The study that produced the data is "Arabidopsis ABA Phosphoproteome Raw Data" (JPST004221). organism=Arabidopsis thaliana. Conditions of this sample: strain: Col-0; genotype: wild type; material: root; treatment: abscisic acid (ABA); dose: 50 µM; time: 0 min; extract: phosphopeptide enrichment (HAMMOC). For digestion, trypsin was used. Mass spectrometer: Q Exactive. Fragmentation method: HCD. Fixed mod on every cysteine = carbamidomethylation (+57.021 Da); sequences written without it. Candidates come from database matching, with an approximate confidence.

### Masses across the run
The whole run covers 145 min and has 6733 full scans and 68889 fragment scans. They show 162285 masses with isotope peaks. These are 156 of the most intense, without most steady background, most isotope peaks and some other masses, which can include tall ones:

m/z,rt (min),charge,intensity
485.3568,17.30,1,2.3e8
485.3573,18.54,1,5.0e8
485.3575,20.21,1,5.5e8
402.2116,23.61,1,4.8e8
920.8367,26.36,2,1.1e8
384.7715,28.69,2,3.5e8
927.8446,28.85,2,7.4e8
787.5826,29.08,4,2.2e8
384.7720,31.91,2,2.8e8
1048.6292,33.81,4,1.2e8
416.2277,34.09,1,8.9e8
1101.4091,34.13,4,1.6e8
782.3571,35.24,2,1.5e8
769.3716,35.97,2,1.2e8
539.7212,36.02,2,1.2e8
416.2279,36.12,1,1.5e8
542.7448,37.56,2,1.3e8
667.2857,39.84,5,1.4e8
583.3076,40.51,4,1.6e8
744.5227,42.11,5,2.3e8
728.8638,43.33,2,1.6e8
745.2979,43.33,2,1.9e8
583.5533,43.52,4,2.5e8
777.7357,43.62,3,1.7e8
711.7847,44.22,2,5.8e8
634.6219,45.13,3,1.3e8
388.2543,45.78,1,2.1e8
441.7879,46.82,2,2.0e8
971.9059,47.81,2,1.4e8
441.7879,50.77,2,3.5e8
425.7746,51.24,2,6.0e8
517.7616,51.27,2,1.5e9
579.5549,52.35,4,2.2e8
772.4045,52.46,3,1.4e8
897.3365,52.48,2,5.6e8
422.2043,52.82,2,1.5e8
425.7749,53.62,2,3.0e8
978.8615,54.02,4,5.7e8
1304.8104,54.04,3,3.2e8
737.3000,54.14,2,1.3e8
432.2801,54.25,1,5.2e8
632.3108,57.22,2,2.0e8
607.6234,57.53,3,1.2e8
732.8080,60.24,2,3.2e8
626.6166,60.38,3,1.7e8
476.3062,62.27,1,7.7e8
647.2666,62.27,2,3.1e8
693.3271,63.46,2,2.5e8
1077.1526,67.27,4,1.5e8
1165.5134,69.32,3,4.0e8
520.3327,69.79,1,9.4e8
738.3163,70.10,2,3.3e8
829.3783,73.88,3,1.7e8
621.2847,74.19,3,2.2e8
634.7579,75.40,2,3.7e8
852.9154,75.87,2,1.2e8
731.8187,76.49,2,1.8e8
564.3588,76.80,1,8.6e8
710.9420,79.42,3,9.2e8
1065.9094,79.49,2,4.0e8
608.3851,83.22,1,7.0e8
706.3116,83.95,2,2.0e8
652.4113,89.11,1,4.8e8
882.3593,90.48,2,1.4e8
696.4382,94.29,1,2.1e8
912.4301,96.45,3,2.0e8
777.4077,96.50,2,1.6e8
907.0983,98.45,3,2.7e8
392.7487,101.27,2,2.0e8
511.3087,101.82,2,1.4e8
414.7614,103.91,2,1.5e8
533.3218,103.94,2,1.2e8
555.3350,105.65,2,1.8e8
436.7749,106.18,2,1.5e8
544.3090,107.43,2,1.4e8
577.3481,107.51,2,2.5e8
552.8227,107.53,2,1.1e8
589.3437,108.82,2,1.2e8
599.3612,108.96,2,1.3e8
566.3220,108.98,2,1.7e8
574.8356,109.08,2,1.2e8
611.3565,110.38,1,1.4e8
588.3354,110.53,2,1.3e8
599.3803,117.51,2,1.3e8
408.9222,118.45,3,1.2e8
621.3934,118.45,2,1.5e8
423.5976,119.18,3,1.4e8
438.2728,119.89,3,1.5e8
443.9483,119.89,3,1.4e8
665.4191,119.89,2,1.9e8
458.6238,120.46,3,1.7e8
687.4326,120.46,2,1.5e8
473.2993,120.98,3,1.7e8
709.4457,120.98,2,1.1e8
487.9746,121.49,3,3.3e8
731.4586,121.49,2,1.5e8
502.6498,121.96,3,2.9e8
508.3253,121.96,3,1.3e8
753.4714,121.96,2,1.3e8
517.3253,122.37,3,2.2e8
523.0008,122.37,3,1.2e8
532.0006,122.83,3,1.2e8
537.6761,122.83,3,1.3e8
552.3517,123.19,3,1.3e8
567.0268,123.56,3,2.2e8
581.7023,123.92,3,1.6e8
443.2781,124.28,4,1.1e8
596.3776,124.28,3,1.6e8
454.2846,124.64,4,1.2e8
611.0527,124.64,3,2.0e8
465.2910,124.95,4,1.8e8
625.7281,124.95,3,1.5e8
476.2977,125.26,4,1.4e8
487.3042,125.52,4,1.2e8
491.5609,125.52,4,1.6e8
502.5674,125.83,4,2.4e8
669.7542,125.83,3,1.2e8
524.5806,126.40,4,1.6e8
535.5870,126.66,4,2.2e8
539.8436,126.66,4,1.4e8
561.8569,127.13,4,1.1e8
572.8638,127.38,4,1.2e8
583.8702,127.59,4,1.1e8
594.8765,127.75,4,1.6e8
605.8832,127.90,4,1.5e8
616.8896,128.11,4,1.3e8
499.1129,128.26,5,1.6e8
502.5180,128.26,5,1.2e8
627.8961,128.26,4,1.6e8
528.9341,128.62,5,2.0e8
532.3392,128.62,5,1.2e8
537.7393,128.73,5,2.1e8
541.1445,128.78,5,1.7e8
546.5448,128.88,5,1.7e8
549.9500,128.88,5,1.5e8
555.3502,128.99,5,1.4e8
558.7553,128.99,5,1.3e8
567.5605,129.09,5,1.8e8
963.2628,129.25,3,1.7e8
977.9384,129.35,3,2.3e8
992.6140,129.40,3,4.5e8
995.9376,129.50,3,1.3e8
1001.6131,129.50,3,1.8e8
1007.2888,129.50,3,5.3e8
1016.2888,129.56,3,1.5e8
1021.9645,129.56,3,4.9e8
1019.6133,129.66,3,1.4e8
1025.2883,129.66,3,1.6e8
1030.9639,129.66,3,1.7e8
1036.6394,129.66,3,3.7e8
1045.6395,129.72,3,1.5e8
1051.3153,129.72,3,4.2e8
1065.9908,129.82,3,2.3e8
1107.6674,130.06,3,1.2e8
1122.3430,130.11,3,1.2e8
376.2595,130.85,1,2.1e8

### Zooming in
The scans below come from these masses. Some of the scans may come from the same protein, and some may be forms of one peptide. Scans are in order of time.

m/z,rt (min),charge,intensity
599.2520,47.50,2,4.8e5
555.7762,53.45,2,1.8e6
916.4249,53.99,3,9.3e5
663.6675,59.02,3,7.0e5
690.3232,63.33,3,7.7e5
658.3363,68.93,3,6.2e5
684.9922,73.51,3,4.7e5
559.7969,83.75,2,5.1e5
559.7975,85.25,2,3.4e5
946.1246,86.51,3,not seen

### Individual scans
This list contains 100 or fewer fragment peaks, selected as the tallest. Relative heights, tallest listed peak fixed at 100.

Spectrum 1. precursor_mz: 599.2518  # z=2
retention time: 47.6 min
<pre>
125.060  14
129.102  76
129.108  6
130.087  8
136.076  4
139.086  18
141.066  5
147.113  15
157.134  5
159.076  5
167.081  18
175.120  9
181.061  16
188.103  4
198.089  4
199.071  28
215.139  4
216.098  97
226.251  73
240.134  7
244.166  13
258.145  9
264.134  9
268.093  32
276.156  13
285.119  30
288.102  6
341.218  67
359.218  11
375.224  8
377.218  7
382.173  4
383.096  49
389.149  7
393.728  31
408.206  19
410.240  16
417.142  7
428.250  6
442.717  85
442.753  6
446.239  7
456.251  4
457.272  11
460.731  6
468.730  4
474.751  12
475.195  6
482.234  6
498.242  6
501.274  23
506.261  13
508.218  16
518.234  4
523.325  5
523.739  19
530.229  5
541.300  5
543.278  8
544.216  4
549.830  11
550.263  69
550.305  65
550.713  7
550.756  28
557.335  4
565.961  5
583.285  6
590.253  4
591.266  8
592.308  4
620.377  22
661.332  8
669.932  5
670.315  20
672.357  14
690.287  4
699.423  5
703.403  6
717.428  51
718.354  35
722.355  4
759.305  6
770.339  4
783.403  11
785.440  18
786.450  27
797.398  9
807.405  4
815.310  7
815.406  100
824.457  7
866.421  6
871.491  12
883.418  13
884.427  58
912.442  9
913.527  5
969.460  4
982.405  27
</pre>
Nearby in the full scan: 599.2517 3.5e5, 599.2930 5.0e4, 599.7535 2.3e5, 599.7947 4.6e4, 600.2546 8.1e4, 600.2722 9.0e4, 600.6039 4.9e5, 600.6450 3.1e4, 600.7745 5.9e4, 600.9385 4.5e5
Assignment: SQS[+79.9663]PPIS[+79.9663]PPK
Assignment confidence: high
Peak assignments:
  147.113 y1
  244.166 y2
  341.218 y3
  508.218 y4
  718.354 y6
  815.406 y7
  408.206 y7^2
  982.405 y8
  216.098 b2
  383.096 b3
  690.287 b6
  129.102 y1-H2O
  130.087 y1-NH3
  410.240 y4-H3PO4
  523.325 y5-H3PO4
  620.377 y6-H3PO4
  717.428 y7-H3PO4
  797.398 y7-H2O
  359.218 y7-H3PO4^2
  884.427 y8-H3PO4
  442.717 y8-H3PO4^2
  198.089 b2-H2O
  199.071 b2-NH3
  285.119 b3-H3PO4
  382.173 b4-H3PO4
  592.308 b6-H3PO4
  759.305 b7-H3PO4
  188.103 a2
  550.263 prec-H3PO4^2
  475.195 internal S[+79.9663]PPI

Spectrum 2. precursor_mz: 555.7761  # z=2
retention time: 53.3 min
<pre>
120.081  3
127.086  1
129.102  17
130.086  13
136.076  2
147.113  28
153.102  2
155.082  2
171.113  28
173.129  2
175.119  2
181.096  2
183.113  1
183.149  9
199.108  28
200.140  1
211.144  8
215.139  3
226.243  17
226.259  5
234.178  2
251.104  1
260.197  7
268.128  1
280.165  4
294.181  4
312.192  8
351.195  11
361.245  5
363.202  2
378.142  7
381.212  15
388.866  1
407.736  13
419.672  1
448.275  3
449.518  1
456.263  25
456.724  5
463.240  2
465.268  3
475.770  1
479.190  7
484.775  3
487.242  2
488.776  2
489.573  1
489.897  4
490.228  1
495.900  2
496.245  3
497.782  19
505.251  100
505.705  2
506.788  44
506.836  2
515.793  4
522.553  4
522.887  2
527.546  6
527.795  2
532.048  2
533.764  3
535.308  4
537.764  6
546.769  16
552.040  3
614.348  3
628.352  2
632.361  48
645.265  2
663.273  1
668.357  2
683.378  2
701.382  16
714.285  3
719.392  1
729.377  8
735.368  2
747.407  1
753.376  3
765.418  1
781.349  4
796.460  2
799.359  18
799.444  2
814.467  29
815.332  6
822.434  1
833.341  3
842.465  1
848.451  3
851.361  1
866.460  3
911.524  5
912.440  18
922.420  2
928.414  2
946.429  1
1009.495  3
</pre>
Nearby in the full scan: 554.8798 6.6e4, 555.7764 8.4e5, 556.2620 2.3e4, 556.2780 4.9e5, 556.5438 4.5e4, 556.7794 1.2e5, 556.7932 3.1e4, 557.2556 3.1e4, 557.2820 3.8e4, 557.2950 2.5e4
Assignment: TPLS[+79.9663]PSSTLK
Assignment confidence: high
Peak assignments:
  147.113 y1
  260.197 y2
  361.245 y3
  448.275 y4
  535.308 y5
  632.361 y6
  799.359 y7
  912.440 y8
  456.724 y8^2
  1009.495 y9
  505.251 y9^2
  199.108 b2
  312.192 b3
  479.190 b4
  663.273 b6
  851.361 b8
  129.102 y1-H2O
  130.086 y1-NH3
  614.348 y6-H2O
  701.382 y7-H3PO4
  781.349 y7-H2O
  351.195 y7-H3PO4^2
  814.467 y8-H3PO4
  407.736 y8-H3PO4^2
  911.524 y9-H3PO4
  456.263 y9-H3PO4^2
  496.245 y9-H2O^2
  181.096 b2-H2O
  294.181 b3-H2O
  381.212 b4-H3PO4
  645.265 b6-H2O
  753.376 b8-H3PO4
  833.341 b8-H2O
  866.460 b9-H3PO4
  946.429 b9-H2O
  171.113 a2
  506.788 prec-H3PO4^2
  546.769 prec-H2O^2
  183.149 internal PL-CO
  211.144 internal PL
  215.139 internal TL
  378.142 internal PLS[+79.9663]

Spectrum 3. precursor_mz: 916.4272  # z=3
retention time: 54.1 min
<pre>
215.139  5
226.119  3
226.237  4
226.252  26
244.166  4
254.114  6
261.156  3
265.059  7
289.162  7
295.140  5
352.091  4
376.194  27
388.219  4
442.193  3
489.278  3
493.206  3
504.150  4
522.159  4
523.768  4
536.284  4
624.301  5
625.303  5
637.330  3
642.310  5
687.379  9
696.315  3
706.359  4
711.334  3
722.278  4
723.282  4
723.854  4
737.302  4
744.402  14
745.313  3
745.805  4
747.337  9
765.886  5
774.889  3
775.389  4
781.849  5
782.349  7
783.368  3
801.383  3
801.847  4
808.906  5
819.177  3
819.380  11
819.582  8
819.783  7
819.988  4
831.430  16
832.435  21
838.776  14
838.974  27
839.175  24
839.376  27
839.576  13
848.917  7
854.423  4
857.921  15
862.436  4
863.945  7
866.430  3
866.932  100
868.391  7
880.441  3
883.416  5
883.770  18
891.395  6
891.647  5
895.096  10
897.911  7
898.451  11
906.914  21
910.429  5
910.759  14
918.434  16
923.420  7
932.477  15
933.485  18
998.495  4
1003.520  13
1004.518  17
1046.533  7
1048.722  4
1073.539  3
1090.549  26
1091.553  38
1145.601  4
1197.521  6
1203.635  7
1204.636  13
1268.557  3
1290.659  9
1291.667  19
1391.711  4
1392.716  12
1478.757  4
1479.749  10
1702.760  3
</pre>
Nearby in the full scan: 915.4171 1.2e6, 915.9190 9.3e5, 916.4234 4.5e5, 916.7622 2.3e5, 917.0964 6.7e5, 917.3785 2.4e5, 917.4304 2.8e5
Assignment: LTNTESHAS[+79.9663]PEQNLVKPDANLM[+15.9949]NK
Assignment confidence: fairly high
Peak assignments:
  261.156 y2
  706.359 y6
  918.434 y8
  1046.533 y9
  523.768 y9^2
  1145.601 y10
  863.945 y15^2
  215.139 b2
  783.368 b7
  745.313 b13^2
  801.847 b14^2
  898.451 y16-H3PO4^2
  923.420 b9-H3PO4
  696.315 b13-H3PO4^2
  866.430 b16-H3PO4^2
  906.914 b16-NH3^2
  883.770 prec-H3PO4^3
  895.096 prec-CH4SO^3
  910.429 prec-H2O^3
  910.759 prec-NH3^3

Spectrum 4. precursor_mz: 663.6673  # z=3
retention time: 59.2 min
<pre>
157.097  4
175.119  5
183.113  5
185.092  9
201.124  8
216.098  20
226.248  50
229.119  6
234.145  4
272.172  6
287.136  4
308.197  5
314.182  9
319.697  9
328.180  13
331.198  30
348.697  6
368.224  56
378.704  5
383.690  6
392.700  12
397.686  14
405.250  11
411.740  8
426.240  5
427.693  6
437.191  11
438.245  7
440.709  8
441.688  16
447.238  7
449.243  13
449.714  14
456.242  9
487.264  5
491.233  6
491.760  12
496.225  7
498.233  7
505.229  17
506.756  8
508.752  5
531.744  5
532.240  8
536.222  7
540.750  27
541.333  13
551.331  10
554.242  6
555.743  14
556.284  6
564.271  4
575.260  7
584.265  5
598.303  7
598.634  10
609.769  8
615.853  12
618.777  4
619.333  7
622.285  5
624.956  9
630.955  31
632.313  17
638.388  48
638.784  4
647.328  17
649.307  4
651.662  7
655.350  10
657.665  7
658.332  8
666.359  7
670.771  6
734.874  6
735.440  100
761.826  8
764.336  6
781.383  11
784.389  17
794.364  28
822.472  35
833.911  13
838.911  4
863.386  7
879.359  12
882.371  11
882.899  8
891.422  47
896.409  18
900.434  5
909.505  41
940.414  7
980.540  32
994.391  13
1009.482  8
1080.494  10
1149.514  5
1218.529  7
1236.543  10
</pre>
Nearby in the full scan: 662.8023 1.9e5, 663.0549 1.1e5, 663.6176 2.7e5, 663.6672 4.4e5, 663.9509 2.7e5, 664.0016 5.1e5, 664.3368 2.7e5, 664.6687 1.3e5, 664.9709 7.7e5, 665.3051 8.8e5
Assignment: LRS[+79.9663]PLM[+15.9949]SQASSPPPLPSK
Assignment confidence: high
Peak assignments:
  234.145 y2
  331.198 y3
  541.333 y5
  638.388 y6
  319.697 y6^2
  735.440 y7
  368.224 y7^2
  822.472 y8
  411.740 y8^2
  909.505 y9
  980.540 y10
  437.191 b3
  647.328 b5
  794.364 b6
  397.686 b6^2
  505.229 b8^2
  1080.494 b9
  540.750 b9^2
  584.265 b10^2
  157.097 y3-H2O^2
  348.697 b6-H3PO4^2
  863.386 b7-H2O
  456.242 b8-H3PO4^2
  496.225 b8-H2O^2
  491.760 b9-H3PO4^2
  531.744 b9-H2O^2
  532.240 b9-NH3^2
  1149.514 b10-H2O
  575.260 b10-H2O^2
  1236.543 b11-H2O
  618.777 b11-H2O^2
  619.333 a5
  657.665 prec-H2O^3
  185.092 internal SP
  216.098 internal SQ
  287.136 internal SQA
  308.197 internal PPL
  405.250 internal PPPL

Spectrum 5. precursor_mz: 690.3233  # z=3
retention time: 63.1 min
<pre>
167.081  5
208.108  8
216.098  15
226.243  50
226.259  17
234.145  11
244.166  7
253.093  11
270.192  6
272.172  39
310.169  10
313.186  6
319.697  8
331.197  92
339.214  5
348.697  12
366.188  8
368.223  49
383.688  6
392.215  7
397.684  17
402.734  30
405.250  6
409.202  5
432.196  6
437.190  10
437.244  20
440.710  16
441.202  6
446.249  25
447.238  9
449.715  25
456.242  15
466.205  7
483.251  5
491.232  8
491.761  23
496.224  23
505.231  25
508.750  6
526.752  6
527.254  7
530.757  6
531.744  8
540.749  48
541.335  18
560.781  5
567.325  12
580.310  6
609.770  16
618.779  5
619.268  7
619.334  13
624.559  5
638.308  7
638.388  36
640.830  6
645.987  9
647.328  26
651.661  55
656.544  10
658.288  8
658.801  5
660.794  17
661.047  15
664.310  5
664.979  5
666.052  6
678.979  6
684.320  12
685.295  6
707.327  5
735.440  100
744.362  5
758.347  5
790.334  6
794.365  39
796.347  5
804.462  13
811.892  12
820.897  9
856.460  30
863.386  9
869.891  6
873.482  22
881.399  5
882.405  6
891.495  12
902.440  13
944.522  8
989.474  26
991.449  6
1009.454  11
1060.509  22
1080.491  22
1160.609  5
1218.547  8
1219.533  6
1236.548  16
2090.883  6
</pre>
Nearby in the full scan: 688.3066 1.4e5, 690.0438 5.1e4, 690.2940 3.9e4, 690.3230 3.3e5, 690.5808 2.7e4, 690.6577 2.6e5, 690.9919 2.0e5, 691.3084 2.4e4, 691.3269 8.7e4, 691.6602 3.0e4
Relative to scan 4, this peptide measures about 79.97 Da heavier. Shared peaks include that scan's b9^2, y2, y3, y5, y6, y6^2, y7 and y7^2. Moved by the same mass: scan 4's y8 to 902.440, y9 to 989.474, y10 to 1060.509.
Assignment: LRS[+79.9663]PLM[+15.9949]SQASS[+79.9663]PPPLPSK
Assignment confidence: high
Peak assignments:
  234.145 y2
  331.197 y3
  541.335 y5
  638.388 y6
  319.697 y6^2
  735.440 y7
  368.223 y7^2
  902.440 y8
  989.474 y9
  1060.509 y10
  530.757 y10^2
  638.308 y12^2
  270.192 b2
  437.190 b3
  647.328 b5
  794.365 b6
  397.684 b6^2
  881.399 b7
  441.202 b7^2
  1009.454 b8
  505.231 b8^2
  1080.491 b9
  540.749 b9^2
  869.891 b15^2
  313.186 y3-H2O
  804.462 y8-H3PO4
  402.734 y8-H3PO4^2
  891.495 y9-H3PO4
  446.249 y9-H3PO4^2
  339.214 b3-H3PO4
  348.697 b6-H3PO4^2
  863.386 b7-H2O
  392.215 b7-H3PO4^2
  432.196 b7-H2O^2
  991.449 b8-H2O
  456.242 b8-H3PO4^2
  496.224 b8-H2O^2
  491.761 b9-H3PO4^2
  531.744 b9-H2O^2
  1236.548 b11-H3PO4
  618.779 b11-H3PO4^2
  820.897 b15-H3PO4^2
  619.334 a5
  684.320 prec-H2O^3
  216.098 internal SQ
  405.250 internal PPPL

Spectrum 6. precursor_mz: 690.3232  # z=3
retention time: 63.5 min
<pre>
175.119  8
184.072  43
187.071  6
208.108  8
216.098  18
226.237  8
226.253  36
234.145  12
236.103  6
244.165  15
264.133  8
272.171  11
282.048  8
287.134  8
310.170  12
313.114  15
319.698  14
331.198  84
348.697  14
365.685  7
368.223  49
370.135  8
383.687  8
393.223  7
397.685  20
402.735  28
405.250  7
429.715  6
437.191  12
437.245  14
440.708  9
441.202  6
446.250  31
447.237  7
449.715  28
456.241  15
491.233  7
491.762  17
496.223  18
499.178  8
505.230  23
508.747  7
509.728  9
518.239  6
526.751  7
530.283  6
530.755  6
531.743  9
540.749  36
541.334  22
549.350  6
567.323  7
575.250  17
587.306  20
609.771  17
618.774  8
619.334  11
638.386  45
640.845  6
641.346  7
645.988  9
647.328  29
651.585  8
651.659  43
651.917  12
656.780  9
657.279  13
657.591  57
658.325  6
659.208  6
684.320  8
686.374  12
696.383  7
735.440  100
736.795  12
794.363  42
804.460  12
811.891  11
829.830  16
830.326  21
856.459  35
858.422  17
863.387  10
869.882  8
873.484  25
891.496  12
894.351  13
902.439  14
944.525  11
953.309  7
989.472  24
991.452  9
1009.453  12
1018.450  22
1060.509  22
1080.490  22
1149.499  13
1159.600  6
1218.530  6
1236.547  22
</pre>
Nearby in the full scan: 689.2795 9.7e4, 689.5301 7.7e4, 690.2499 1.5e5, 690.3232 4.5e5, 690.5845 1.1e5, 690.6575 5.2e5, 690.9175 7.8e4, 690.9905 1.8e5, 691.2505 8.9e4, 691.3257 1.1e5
Same precursor as scan 5 and at about the same time. Recurring here: scan 5's y6, y6^2, y7, y7^2, y8, y9, y10 and y10^2.
Assignment: LRS[+79.9663]PLM[+15.9949]SQASS[+79.9663]PPPLPSK
Assignment confidence: high
Peak assignments:
  234.145 y2
  331.198 y3
  541.334 y5
  638.386 y6
  319.698 y6^2
  735.440 y7
  368.223 y7^2
  902.439 y8
  989.472 y9
  1060.509 y10
  530.755 y10^2
  437.191 b3
  647.328 b5
  794.363 b6
  397.685 b6^2
  441.202 b7^2
  1009.453 b8
  505.230 b8^2
  1080.490 b9
  540.749 b9^2
  869.882 b15^2
  804.460 y8-H3PO4
  402.735 y8-H3PO4^2
  891.496 y9-H3PO4
  446.250 y9-H3PO4^2
  549.350 b5-H3PO4
  696.383 b6-H3PO4
  348.697 b6-H3PO4^2
  863.387 b7-H2O
  991.452 b8-H2O
  456.241 b8-H3PO4^2
  496.223 b8-H2O^2
  491.762 b9-H3PO4^2
  531.743 b9-H2O^2
  1236.547 b11-H3PO4
  618.774 b11-H3PO4^2
  619.334 a5
  684.320 prec-H2O^3
  216.098 internal SQ
  287.134 internal SQA
  405.250 internal PPPL

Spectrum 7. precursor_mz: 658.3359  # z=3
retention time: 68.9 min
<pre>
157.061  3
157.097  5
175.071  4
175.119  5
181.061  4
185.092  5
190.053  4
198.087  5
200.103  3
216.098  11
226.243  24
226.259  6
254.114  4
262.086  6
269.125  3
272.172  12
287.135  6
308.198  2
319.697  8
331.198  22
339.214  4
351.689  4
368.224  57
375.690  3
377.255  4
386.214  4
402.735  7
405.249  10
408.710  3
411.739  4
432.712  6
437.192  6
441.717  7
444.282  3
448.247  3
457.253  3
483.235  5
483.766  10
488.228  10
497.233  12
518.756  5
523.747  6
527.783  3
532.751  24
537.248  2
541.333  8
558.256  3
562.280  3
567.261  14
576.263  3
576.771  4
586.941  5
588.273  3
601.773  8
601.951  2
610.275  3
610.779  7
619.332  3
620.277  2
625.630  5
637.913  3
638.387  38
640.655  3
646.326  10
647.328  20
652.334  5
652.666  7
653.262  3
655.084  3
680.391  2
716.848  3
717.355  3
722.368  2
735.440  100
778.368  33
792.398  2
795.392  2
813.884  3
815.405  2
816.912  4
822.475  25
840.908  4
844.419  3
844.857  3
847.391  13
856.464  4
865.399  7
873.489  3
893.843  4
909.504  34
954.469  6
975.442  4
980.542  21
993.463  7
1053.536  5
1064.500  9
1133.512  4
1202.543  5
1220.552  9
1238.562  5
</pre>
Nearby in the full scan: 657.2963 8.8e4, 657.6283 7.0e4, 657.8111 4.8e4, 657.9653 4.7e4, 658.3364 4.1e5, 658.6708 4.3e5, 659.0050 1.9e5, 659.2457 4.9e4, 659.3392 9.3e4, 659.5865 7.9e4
Against scan 4, this peptide measures about 15.99 Da lighter. The peaks in common include that scan's y6, y6^2, y7, y7^2, y8, y8^2, y9 and y10. Shifted by that mass, divided by the ion's charge: scan 4's b6 to 778.368, b8^2 to 497.233, b9 to 1064.500, b9^2 to 532.751, b10^2 to 576.263.
Assignment: LRS[+79.9663]PLMSQASSPPPLPSK
Assignment confidence: high
Peak assignments:
  331.198 y3
  444.282 y4
  541.333 y5
  638.387 y6
  319.697 y6^2
  735.440 y7
  368.224 y7^2
  822.475 y8
  411.739 y8^2
  909.504 y9
  980.542 y10
  437.192 b3
  647.328 b5
  778.368 b6
  865.399 b7
  993.463 b8
  497.233 b8^2
  1064.500 b9
  532.751 b9^2
  576.263 b10^2
  1238.562 b11
  157.097 y3-H2O^2
  402.735 y8-H2O^2
  339.214 b3-H3PO4
  680.391 b6-H3PO4
  847.391 b7-H2O
  975.442 b8-H2O
  448.247 b8-H3PO4^2
  488.228 b8-H2O^2
  483.766 b9-H3PO4^2
  523.747 b9-H2O^2
  1133.512 b10-H2O
  567.261 b10-H2O^2
  1220.552 b11-H2O
  610.779 b11-H2O^2
  619.332 a5
  652.334 prec-H2O^3
  652.666 prec-NH3^3
  157.061 internal SS-H2O
  175.071 internal SS
  185.092 internal SP
  198.087 internal SQ-H2O
  200.103 internal QA
  216.098 internal SQ
  269.125 internal SQA-H2O
  287.135 internal SQA
  308.198 internal PPL
  405.249 internal PPPL

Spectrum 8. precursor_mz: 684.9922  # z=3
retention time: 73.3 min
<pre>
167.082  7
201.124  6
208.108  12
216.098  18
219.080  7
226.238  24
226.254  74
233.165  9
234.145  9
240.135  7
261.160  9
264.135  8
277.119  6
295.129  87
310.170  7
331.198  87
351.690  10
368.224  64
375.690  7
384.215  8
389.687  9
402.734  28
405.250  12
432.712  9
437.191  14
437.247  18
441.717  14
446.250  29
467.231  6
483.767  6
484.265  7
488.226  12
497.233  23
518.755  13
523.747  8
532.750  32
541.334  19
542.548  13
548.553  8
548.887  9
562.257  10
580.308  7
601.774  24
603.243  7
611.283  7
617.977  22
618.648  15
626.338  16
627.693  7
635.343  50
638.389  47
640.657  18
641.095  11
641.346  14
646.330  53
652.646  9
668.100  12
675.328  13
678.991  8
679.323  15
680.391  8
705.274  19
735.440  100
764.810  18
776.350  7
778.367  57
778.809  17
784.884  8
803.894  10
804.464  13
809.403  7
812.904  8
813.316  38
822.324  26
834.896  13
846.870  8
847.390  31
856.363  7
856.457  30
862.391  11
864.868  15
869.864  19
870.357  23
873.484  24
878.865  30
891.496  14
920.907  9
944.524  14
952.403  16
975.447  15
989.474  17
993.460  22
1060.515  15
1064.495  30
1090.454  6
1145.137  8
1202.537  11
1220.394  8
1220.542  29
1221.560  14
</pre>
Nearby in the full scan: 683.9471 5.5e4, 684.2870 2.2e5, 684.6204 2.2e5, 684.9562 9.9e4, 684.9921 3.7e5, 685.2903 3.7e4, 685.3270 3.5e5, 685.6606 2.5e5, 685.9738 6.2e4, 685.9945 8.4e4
Relative to scan 7, the neutral mass is about 79.97 Da heavier. Shared peaks include scan 7's b8^2, b9, b9^2, y3, y5, y6, y7 and y7^2. Moved by the same mass: that scan's y9 to 989.474, y10 to 1060.515.
Assignment: LRS[+79.9663]PLMSQASS[+79.9663]PPPLPSK
Assignment confidence: high
Peak assignments:
  234.145 y2
  331.198 y3
  541.334 y5
  638.389 y6
  735.440 y7
  368.224 y7^2
  989.474 y9
  1060.515 y10
  437.191 b3
  778.367 b6
  389.687 b6^2
  993.460 b8
  497.233 b8^2
  1064.495 b9
  532.750 b9^2
  804.464 y8-H3PO4
  402.734 y8-H3PO4^2
  891.496 y9-H3PO4
  446.250 y9-H3PO4^2
  680.391 b6-H3PO4
  847.390 b7-H2O
  384.215 b7-H3PO4^2
  975.447 b8-H2O
  488.226 b8-H2O^2
  483.767 b9-H3PO4^2
  523.747 b9-H2O^2
  1220.542 b11-H3PO4
  812.904 b15-H3PO4^2
  678.991 prec-H2O^3
  216.098 internal SQ
  219.080 internal MS
  405.250 internal PPPL
  484.265 b9-H3PO4^2 13C
  679.323 prec-H2O^3 13C

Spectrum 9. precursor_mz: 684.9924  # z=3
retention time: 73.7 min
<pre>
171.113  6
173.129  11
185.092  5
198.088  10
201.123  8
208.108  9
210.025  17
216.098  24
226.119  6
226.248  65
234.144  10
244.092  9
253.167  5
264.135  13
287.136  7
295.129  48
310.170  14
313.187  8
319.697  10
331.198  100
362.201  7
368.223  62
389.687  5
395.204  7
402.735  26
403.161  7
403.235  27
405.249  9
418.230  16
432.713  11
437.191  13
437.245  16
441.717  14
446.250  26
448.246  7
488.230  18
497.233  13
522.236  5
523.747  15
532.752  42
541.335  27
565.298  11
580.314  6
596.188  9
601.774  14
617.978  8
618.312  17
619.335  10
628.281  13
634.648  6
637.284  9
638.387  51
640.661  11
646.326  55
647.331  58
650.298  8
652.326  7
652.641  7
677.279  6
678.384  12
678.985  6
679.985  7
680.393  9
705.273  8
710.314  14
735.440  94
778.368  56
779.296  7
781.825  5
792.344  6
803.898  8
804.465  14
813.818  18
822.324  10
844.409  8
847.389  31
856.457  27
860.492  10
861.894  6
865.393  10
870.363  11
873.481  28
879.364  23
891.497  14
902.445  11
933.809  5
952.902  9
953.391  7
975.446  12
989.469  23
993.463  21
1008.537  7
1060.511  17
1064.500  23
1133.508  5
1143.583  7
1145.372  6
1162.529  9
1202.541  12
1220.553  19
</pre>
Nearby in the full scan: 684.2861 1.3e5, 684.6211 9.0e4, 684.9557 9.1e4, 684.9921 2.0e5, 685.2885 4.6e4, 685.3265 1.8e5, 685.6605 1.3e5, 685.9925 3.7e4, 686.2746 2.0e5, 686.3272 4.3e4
Same precursor as scan 8 and at about the same time. The peaks in common include scan 8's y2, y3, y5, y6, y7, y7^2, y9 and y10.
Assignment: LRS[+79.9663]PLMSQASS[+79.9663]PPPLPSK
Assignment confidence: high
Peak assignments:
  234.144 y2
  331.198 y3
  541.335 y5
  638.387 y6
  319.697 y6^2
  735.440 y7
  368.223 y7^2
  902.445 y8
  989.469 y9
  1060.511 y10
  437.191 b3
  647.331 b5
  778.368 b6
  389.687 b6^2
  865.393 b7
  993.463 b8
  497.233 b8^2
  1064.500 b9
  532.752 b9^2
  861.894 b15^2
  313.187 y3-H2O
  804.465 y8-H3PO4
  402.735 y8-H3PO4^2
  891.497 y9-H3PO4
  446.250 y9-H3PO4^2
  253.167 b2-NH3
  680.393 b6-H3PO4
  847.389 b7-H2O
  975.446 b8-H2O
  448.246 b8-H3PO4^2
  488.230 b8-H2O^2
  523.747 b9-H2O^2
  1133.508 b10-H2O
  1220.553 b11-H3PO4
  619.335 a5
  652.326 prec-H3PO4^3
  678.985 prec-H2O^3
  185.092 internal PS
  198.088 internal SQ-H2O
  216.098 internal SQ
  287.136 internal SQA
  405.249 internal PPPL
  403.235 y8-H3PO4^2 13C

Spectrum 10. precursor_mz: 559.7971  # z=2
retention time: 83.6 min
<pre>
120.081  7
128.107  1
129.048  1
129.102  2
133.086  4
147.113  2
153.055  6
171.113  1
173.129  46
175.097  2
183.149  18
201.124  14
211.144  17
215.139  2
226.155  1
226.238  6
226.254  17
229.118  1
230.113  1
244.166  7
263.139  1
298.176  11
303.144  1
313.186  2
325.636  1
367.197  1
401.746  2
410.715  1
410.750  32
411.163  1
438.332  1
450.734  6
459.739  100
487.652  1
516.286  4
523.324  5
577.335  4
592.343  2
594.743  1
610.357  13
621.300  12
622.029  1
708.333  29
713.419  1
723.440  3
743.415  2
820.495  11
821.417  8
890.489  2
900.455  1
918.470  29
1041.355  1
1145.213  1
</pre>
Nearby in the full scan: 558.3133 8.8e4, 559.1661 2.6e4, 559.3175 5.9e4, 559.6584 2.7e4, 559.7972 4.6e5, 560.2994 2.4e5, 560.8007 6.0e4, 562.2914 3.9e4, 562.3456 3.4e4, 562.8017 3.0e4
Assignment: SLPLSPLS[+79.9663]PK
Assignment confidence: high
Peak assignments:
  147.113 y1
  244.166 y2
  411.163 y3
  621.300 y5
  708.333 y6
  821.417 y7
  918.470 y8
  459.739 y8^2
  201.124 b2
  298.176 b3
  129.102 y1-H2O
  226.155 y2-H2O
  313.186 y3-H3PO4
  523.324 y5-H3PO4
  610.357 y6-H3PO4
  723.440 y7-H3PO4
  820.495 y8-H3PO4
  900.455 y8-H2O
  410.750 y8-H3PO4^2
  450.734 y8-H2O^2
  577.335 b6-H2O
  173.129 a2
  183.149 internal LP-CO
  211.144 internal LP

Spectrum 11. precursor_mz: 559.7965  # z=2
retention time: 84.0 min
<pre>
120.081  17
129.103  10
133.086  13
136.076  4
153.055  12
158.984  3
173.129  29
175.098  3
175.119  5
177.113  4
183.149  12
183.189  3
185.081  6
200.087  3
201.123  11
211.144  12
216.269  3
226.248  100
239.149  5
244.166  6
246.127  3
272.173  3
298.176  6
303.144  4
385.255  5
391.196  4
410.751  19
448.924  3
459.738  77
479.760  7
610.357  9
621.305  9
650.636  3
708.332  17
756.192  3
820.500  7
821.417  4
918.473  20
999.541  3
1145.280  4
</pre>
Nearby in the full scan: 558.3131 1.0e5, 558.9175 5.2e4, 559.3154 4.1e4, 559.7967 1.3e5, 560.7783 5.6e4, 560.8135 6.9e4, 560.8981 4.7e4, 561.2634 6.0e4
The same precursor as scan 10 and at about the same time. Recurring here: scan 10's b2, b3, y2, y5, y6, y7, y8 and y8^2.
Assignment: SLPLSPLS[+79.9663]PK
Assignment confidence: fairly high
Peak assignments:
  244.166 y2
  621.305 y5
  708.332 y6
  821.417 y7
  918.473 y8
  459.738 y8^2
  201.123 b2
  298.176 b3
  129.103 y1-H2O
  610.357 y6-H3PO4
  820.500 y8-H3PO4
  410.751 y8-H3PO4^2
  173.129 a2
  183.149 internal LP-CO
  211.144 internal LP

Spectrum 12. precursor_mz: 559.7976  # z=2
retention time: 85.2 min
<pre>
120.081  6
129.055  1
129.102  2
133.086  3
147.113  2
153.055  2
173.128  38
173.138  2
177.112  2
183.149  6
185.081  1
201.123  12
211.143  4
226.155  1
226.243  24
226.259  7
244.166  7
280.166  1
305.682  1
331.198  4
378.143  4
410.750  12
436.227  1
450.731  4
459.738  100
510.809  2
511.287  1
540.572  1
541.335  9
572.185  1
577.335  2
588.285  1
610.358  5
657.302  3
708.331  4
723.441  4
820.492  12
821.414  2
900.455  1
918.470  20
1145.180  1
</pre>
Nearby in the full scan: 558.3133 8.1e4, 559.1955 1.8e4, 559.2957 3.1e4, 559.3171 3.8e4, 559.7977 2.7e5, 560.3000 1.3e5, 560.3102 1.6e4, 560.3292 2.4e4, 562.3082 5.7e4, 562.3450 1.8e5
The same precursor as scan 10, but 2 min later. A modification may sit on another residue here, which would move the fragments between the two sites. Shared peaks include scan 10's b2, y1, y2, y6, y7, y8 and y8^2.
Assignment: SLPLS[+79.9663]PLSPK
Assignment confidence: high
Peak assignments:
  147.113 y1
  244.166 y2
  331.198 y3
  541.335 y5
  708.331 y6
  821.414 y7
  918.470 y8
  459.738 y8^2
  201.123 b2
  129.102 y1-H2O
  226.155 y2-H2O
  610.358 y6-H3PO4
  305.682 y6-H3PO4^2
  723.441 y7-H3PO4
  820.492 y8-H3PO4
  900.455 y8-H2O
  410.750 y8-H3PO4^2
  450.731 y8-H2O^2
  280.166 b3-H2O
  577.335 b6-H3PO4
  657.302 b6-H2O
  173.128 a2
  510.809 prec-H3PO4^2
  183.149 internal LP-CO
  211.143 internal LP
  378.143 internal PLS[+79.9663]

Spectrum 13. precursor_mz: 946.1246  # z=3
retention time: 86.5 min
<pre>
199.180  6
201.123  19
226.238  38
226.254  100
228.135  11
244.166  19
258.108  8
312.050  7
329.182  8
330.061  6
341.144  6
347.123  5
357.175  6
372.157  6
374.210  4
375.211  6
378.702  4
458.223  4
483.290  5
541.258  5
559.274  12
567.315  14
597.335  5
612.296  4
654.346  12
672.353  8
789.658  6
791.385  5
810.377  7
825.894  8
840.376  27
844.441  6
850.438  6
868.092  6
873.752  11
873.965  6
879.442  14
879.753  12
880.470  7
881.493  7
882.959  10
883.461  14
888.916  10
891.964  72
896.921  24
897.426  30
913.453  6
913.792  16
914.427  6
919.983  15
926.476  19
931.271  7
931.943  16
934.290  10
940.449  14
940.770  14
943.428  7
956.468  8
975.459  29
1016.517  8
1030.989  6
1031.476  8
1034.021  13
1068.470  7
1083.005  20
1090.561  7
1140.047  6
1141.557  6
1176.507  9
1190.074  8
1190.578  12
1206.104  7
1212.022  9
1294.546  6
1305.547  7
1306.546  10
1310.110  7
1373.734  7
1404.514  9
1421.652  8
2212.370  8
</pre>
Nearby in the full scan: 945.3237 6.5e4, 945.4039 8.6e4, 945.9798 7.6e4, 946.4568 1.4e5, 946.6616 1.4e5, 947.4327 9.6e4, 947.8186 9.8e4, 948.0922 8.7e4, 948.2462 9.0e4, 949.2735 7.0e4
Assignment: TVQETLSQSPPQS[+79.9663]PLFHPQSPPEPK
Assignment confidence: medium
Other candidates: TVQETLSQS[+79.9663]PPQSPLFHPQSPPEPK - very low
Peak assignments, taking the likeliest candidate:
  244.166 y2
  567.315 y5
  654.346 y6
  1016.517 y9
  1373.734 y12
  931.943 y16^2
  975.459 y17^2
  1083.005 y19^2
  1190.074 y21^2
  201.123 b2
  329.182 b3
  458.223 b4
  559.274 b5
  672.353 b6
  825.894 y14-H2O^2
  882.959 y16-H3PO4^2
  926.476 y17-H3PO4^2
  1030.989 y18-NH3^2
  1034.021 y19-H3PO4^2
  1090.561 y20-H3PO4^2
  1310.110 y23-NH3^2
  541.258 b5-H2O
  956.468 b9-H2O
  940.449 prec-NH3^3
  357.175 internal VQE
  883.461 y16-H3PO4^2 13C
  1190.578 y21^2 13C

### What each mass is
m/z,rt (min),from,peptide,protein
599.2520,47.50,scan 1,SQS[+79.9663]PPIS[+79.9663]PPK,Uncharacterized protein (A0A5S9XNQ5)
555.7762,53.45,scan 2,TPLS[+79.9663]PSSTLK,Uncharacterized protein (A0A5S9XNQ5)
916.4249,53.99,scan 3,LTNTESHAS[+79.9663]PEQNLVKPDANLM[+15.9949]NK,Uncharacterized protein (A0A5S9XNQ5)
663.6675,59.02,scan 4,LRS[+79.9663]PLM[+15.9949]SQASSPPPLPSK,Uncharacterized protein (A0A5S9XNQ5)
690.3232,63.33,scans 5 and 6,LRS[+79.9663]PLM[+15.9949]SQASS[+79.9663]PPPLPSK,Uncharacterized protein (A0A5S9XNQ5)
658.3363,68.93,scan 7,LRS[+79.9663]PLMSQASSPPPLPSK,Uncharacterized protein (A0A5S9XNQ5)
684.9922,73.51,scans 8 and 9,LRS[+79.9663]PLMSQASS[+79.9663]PPPLPSK,Uncharacterized protein (A0A5S9XNQ5)
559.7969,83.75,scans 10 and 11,SLPLSPLS[+79.9663]PK,Uncharacterized protein (A0A5S9XNQ5)
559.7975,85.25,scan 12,SLPLS[+79.9663]PLSPK,Uncharacterized protein (A0A5S9XNQ5)
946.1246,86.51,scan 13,TVQETLSQSPPQS[+79.9663]PLFHPQSPPEPK (site uncertain),Uncharacterized protein (A0A5S9XNQ5)

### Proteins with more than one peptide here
- Scans 1, 2, 3, 4, 5, 6, 7, 8, 9, 10, 11, 12 and 13: 6 peptides of Uncharacterized protein (At4g00890, A0A5S9XNQ5). These scans cover residues 34-68, 126-135, 216-233, 242-251 and 345-368 of its 431 residues.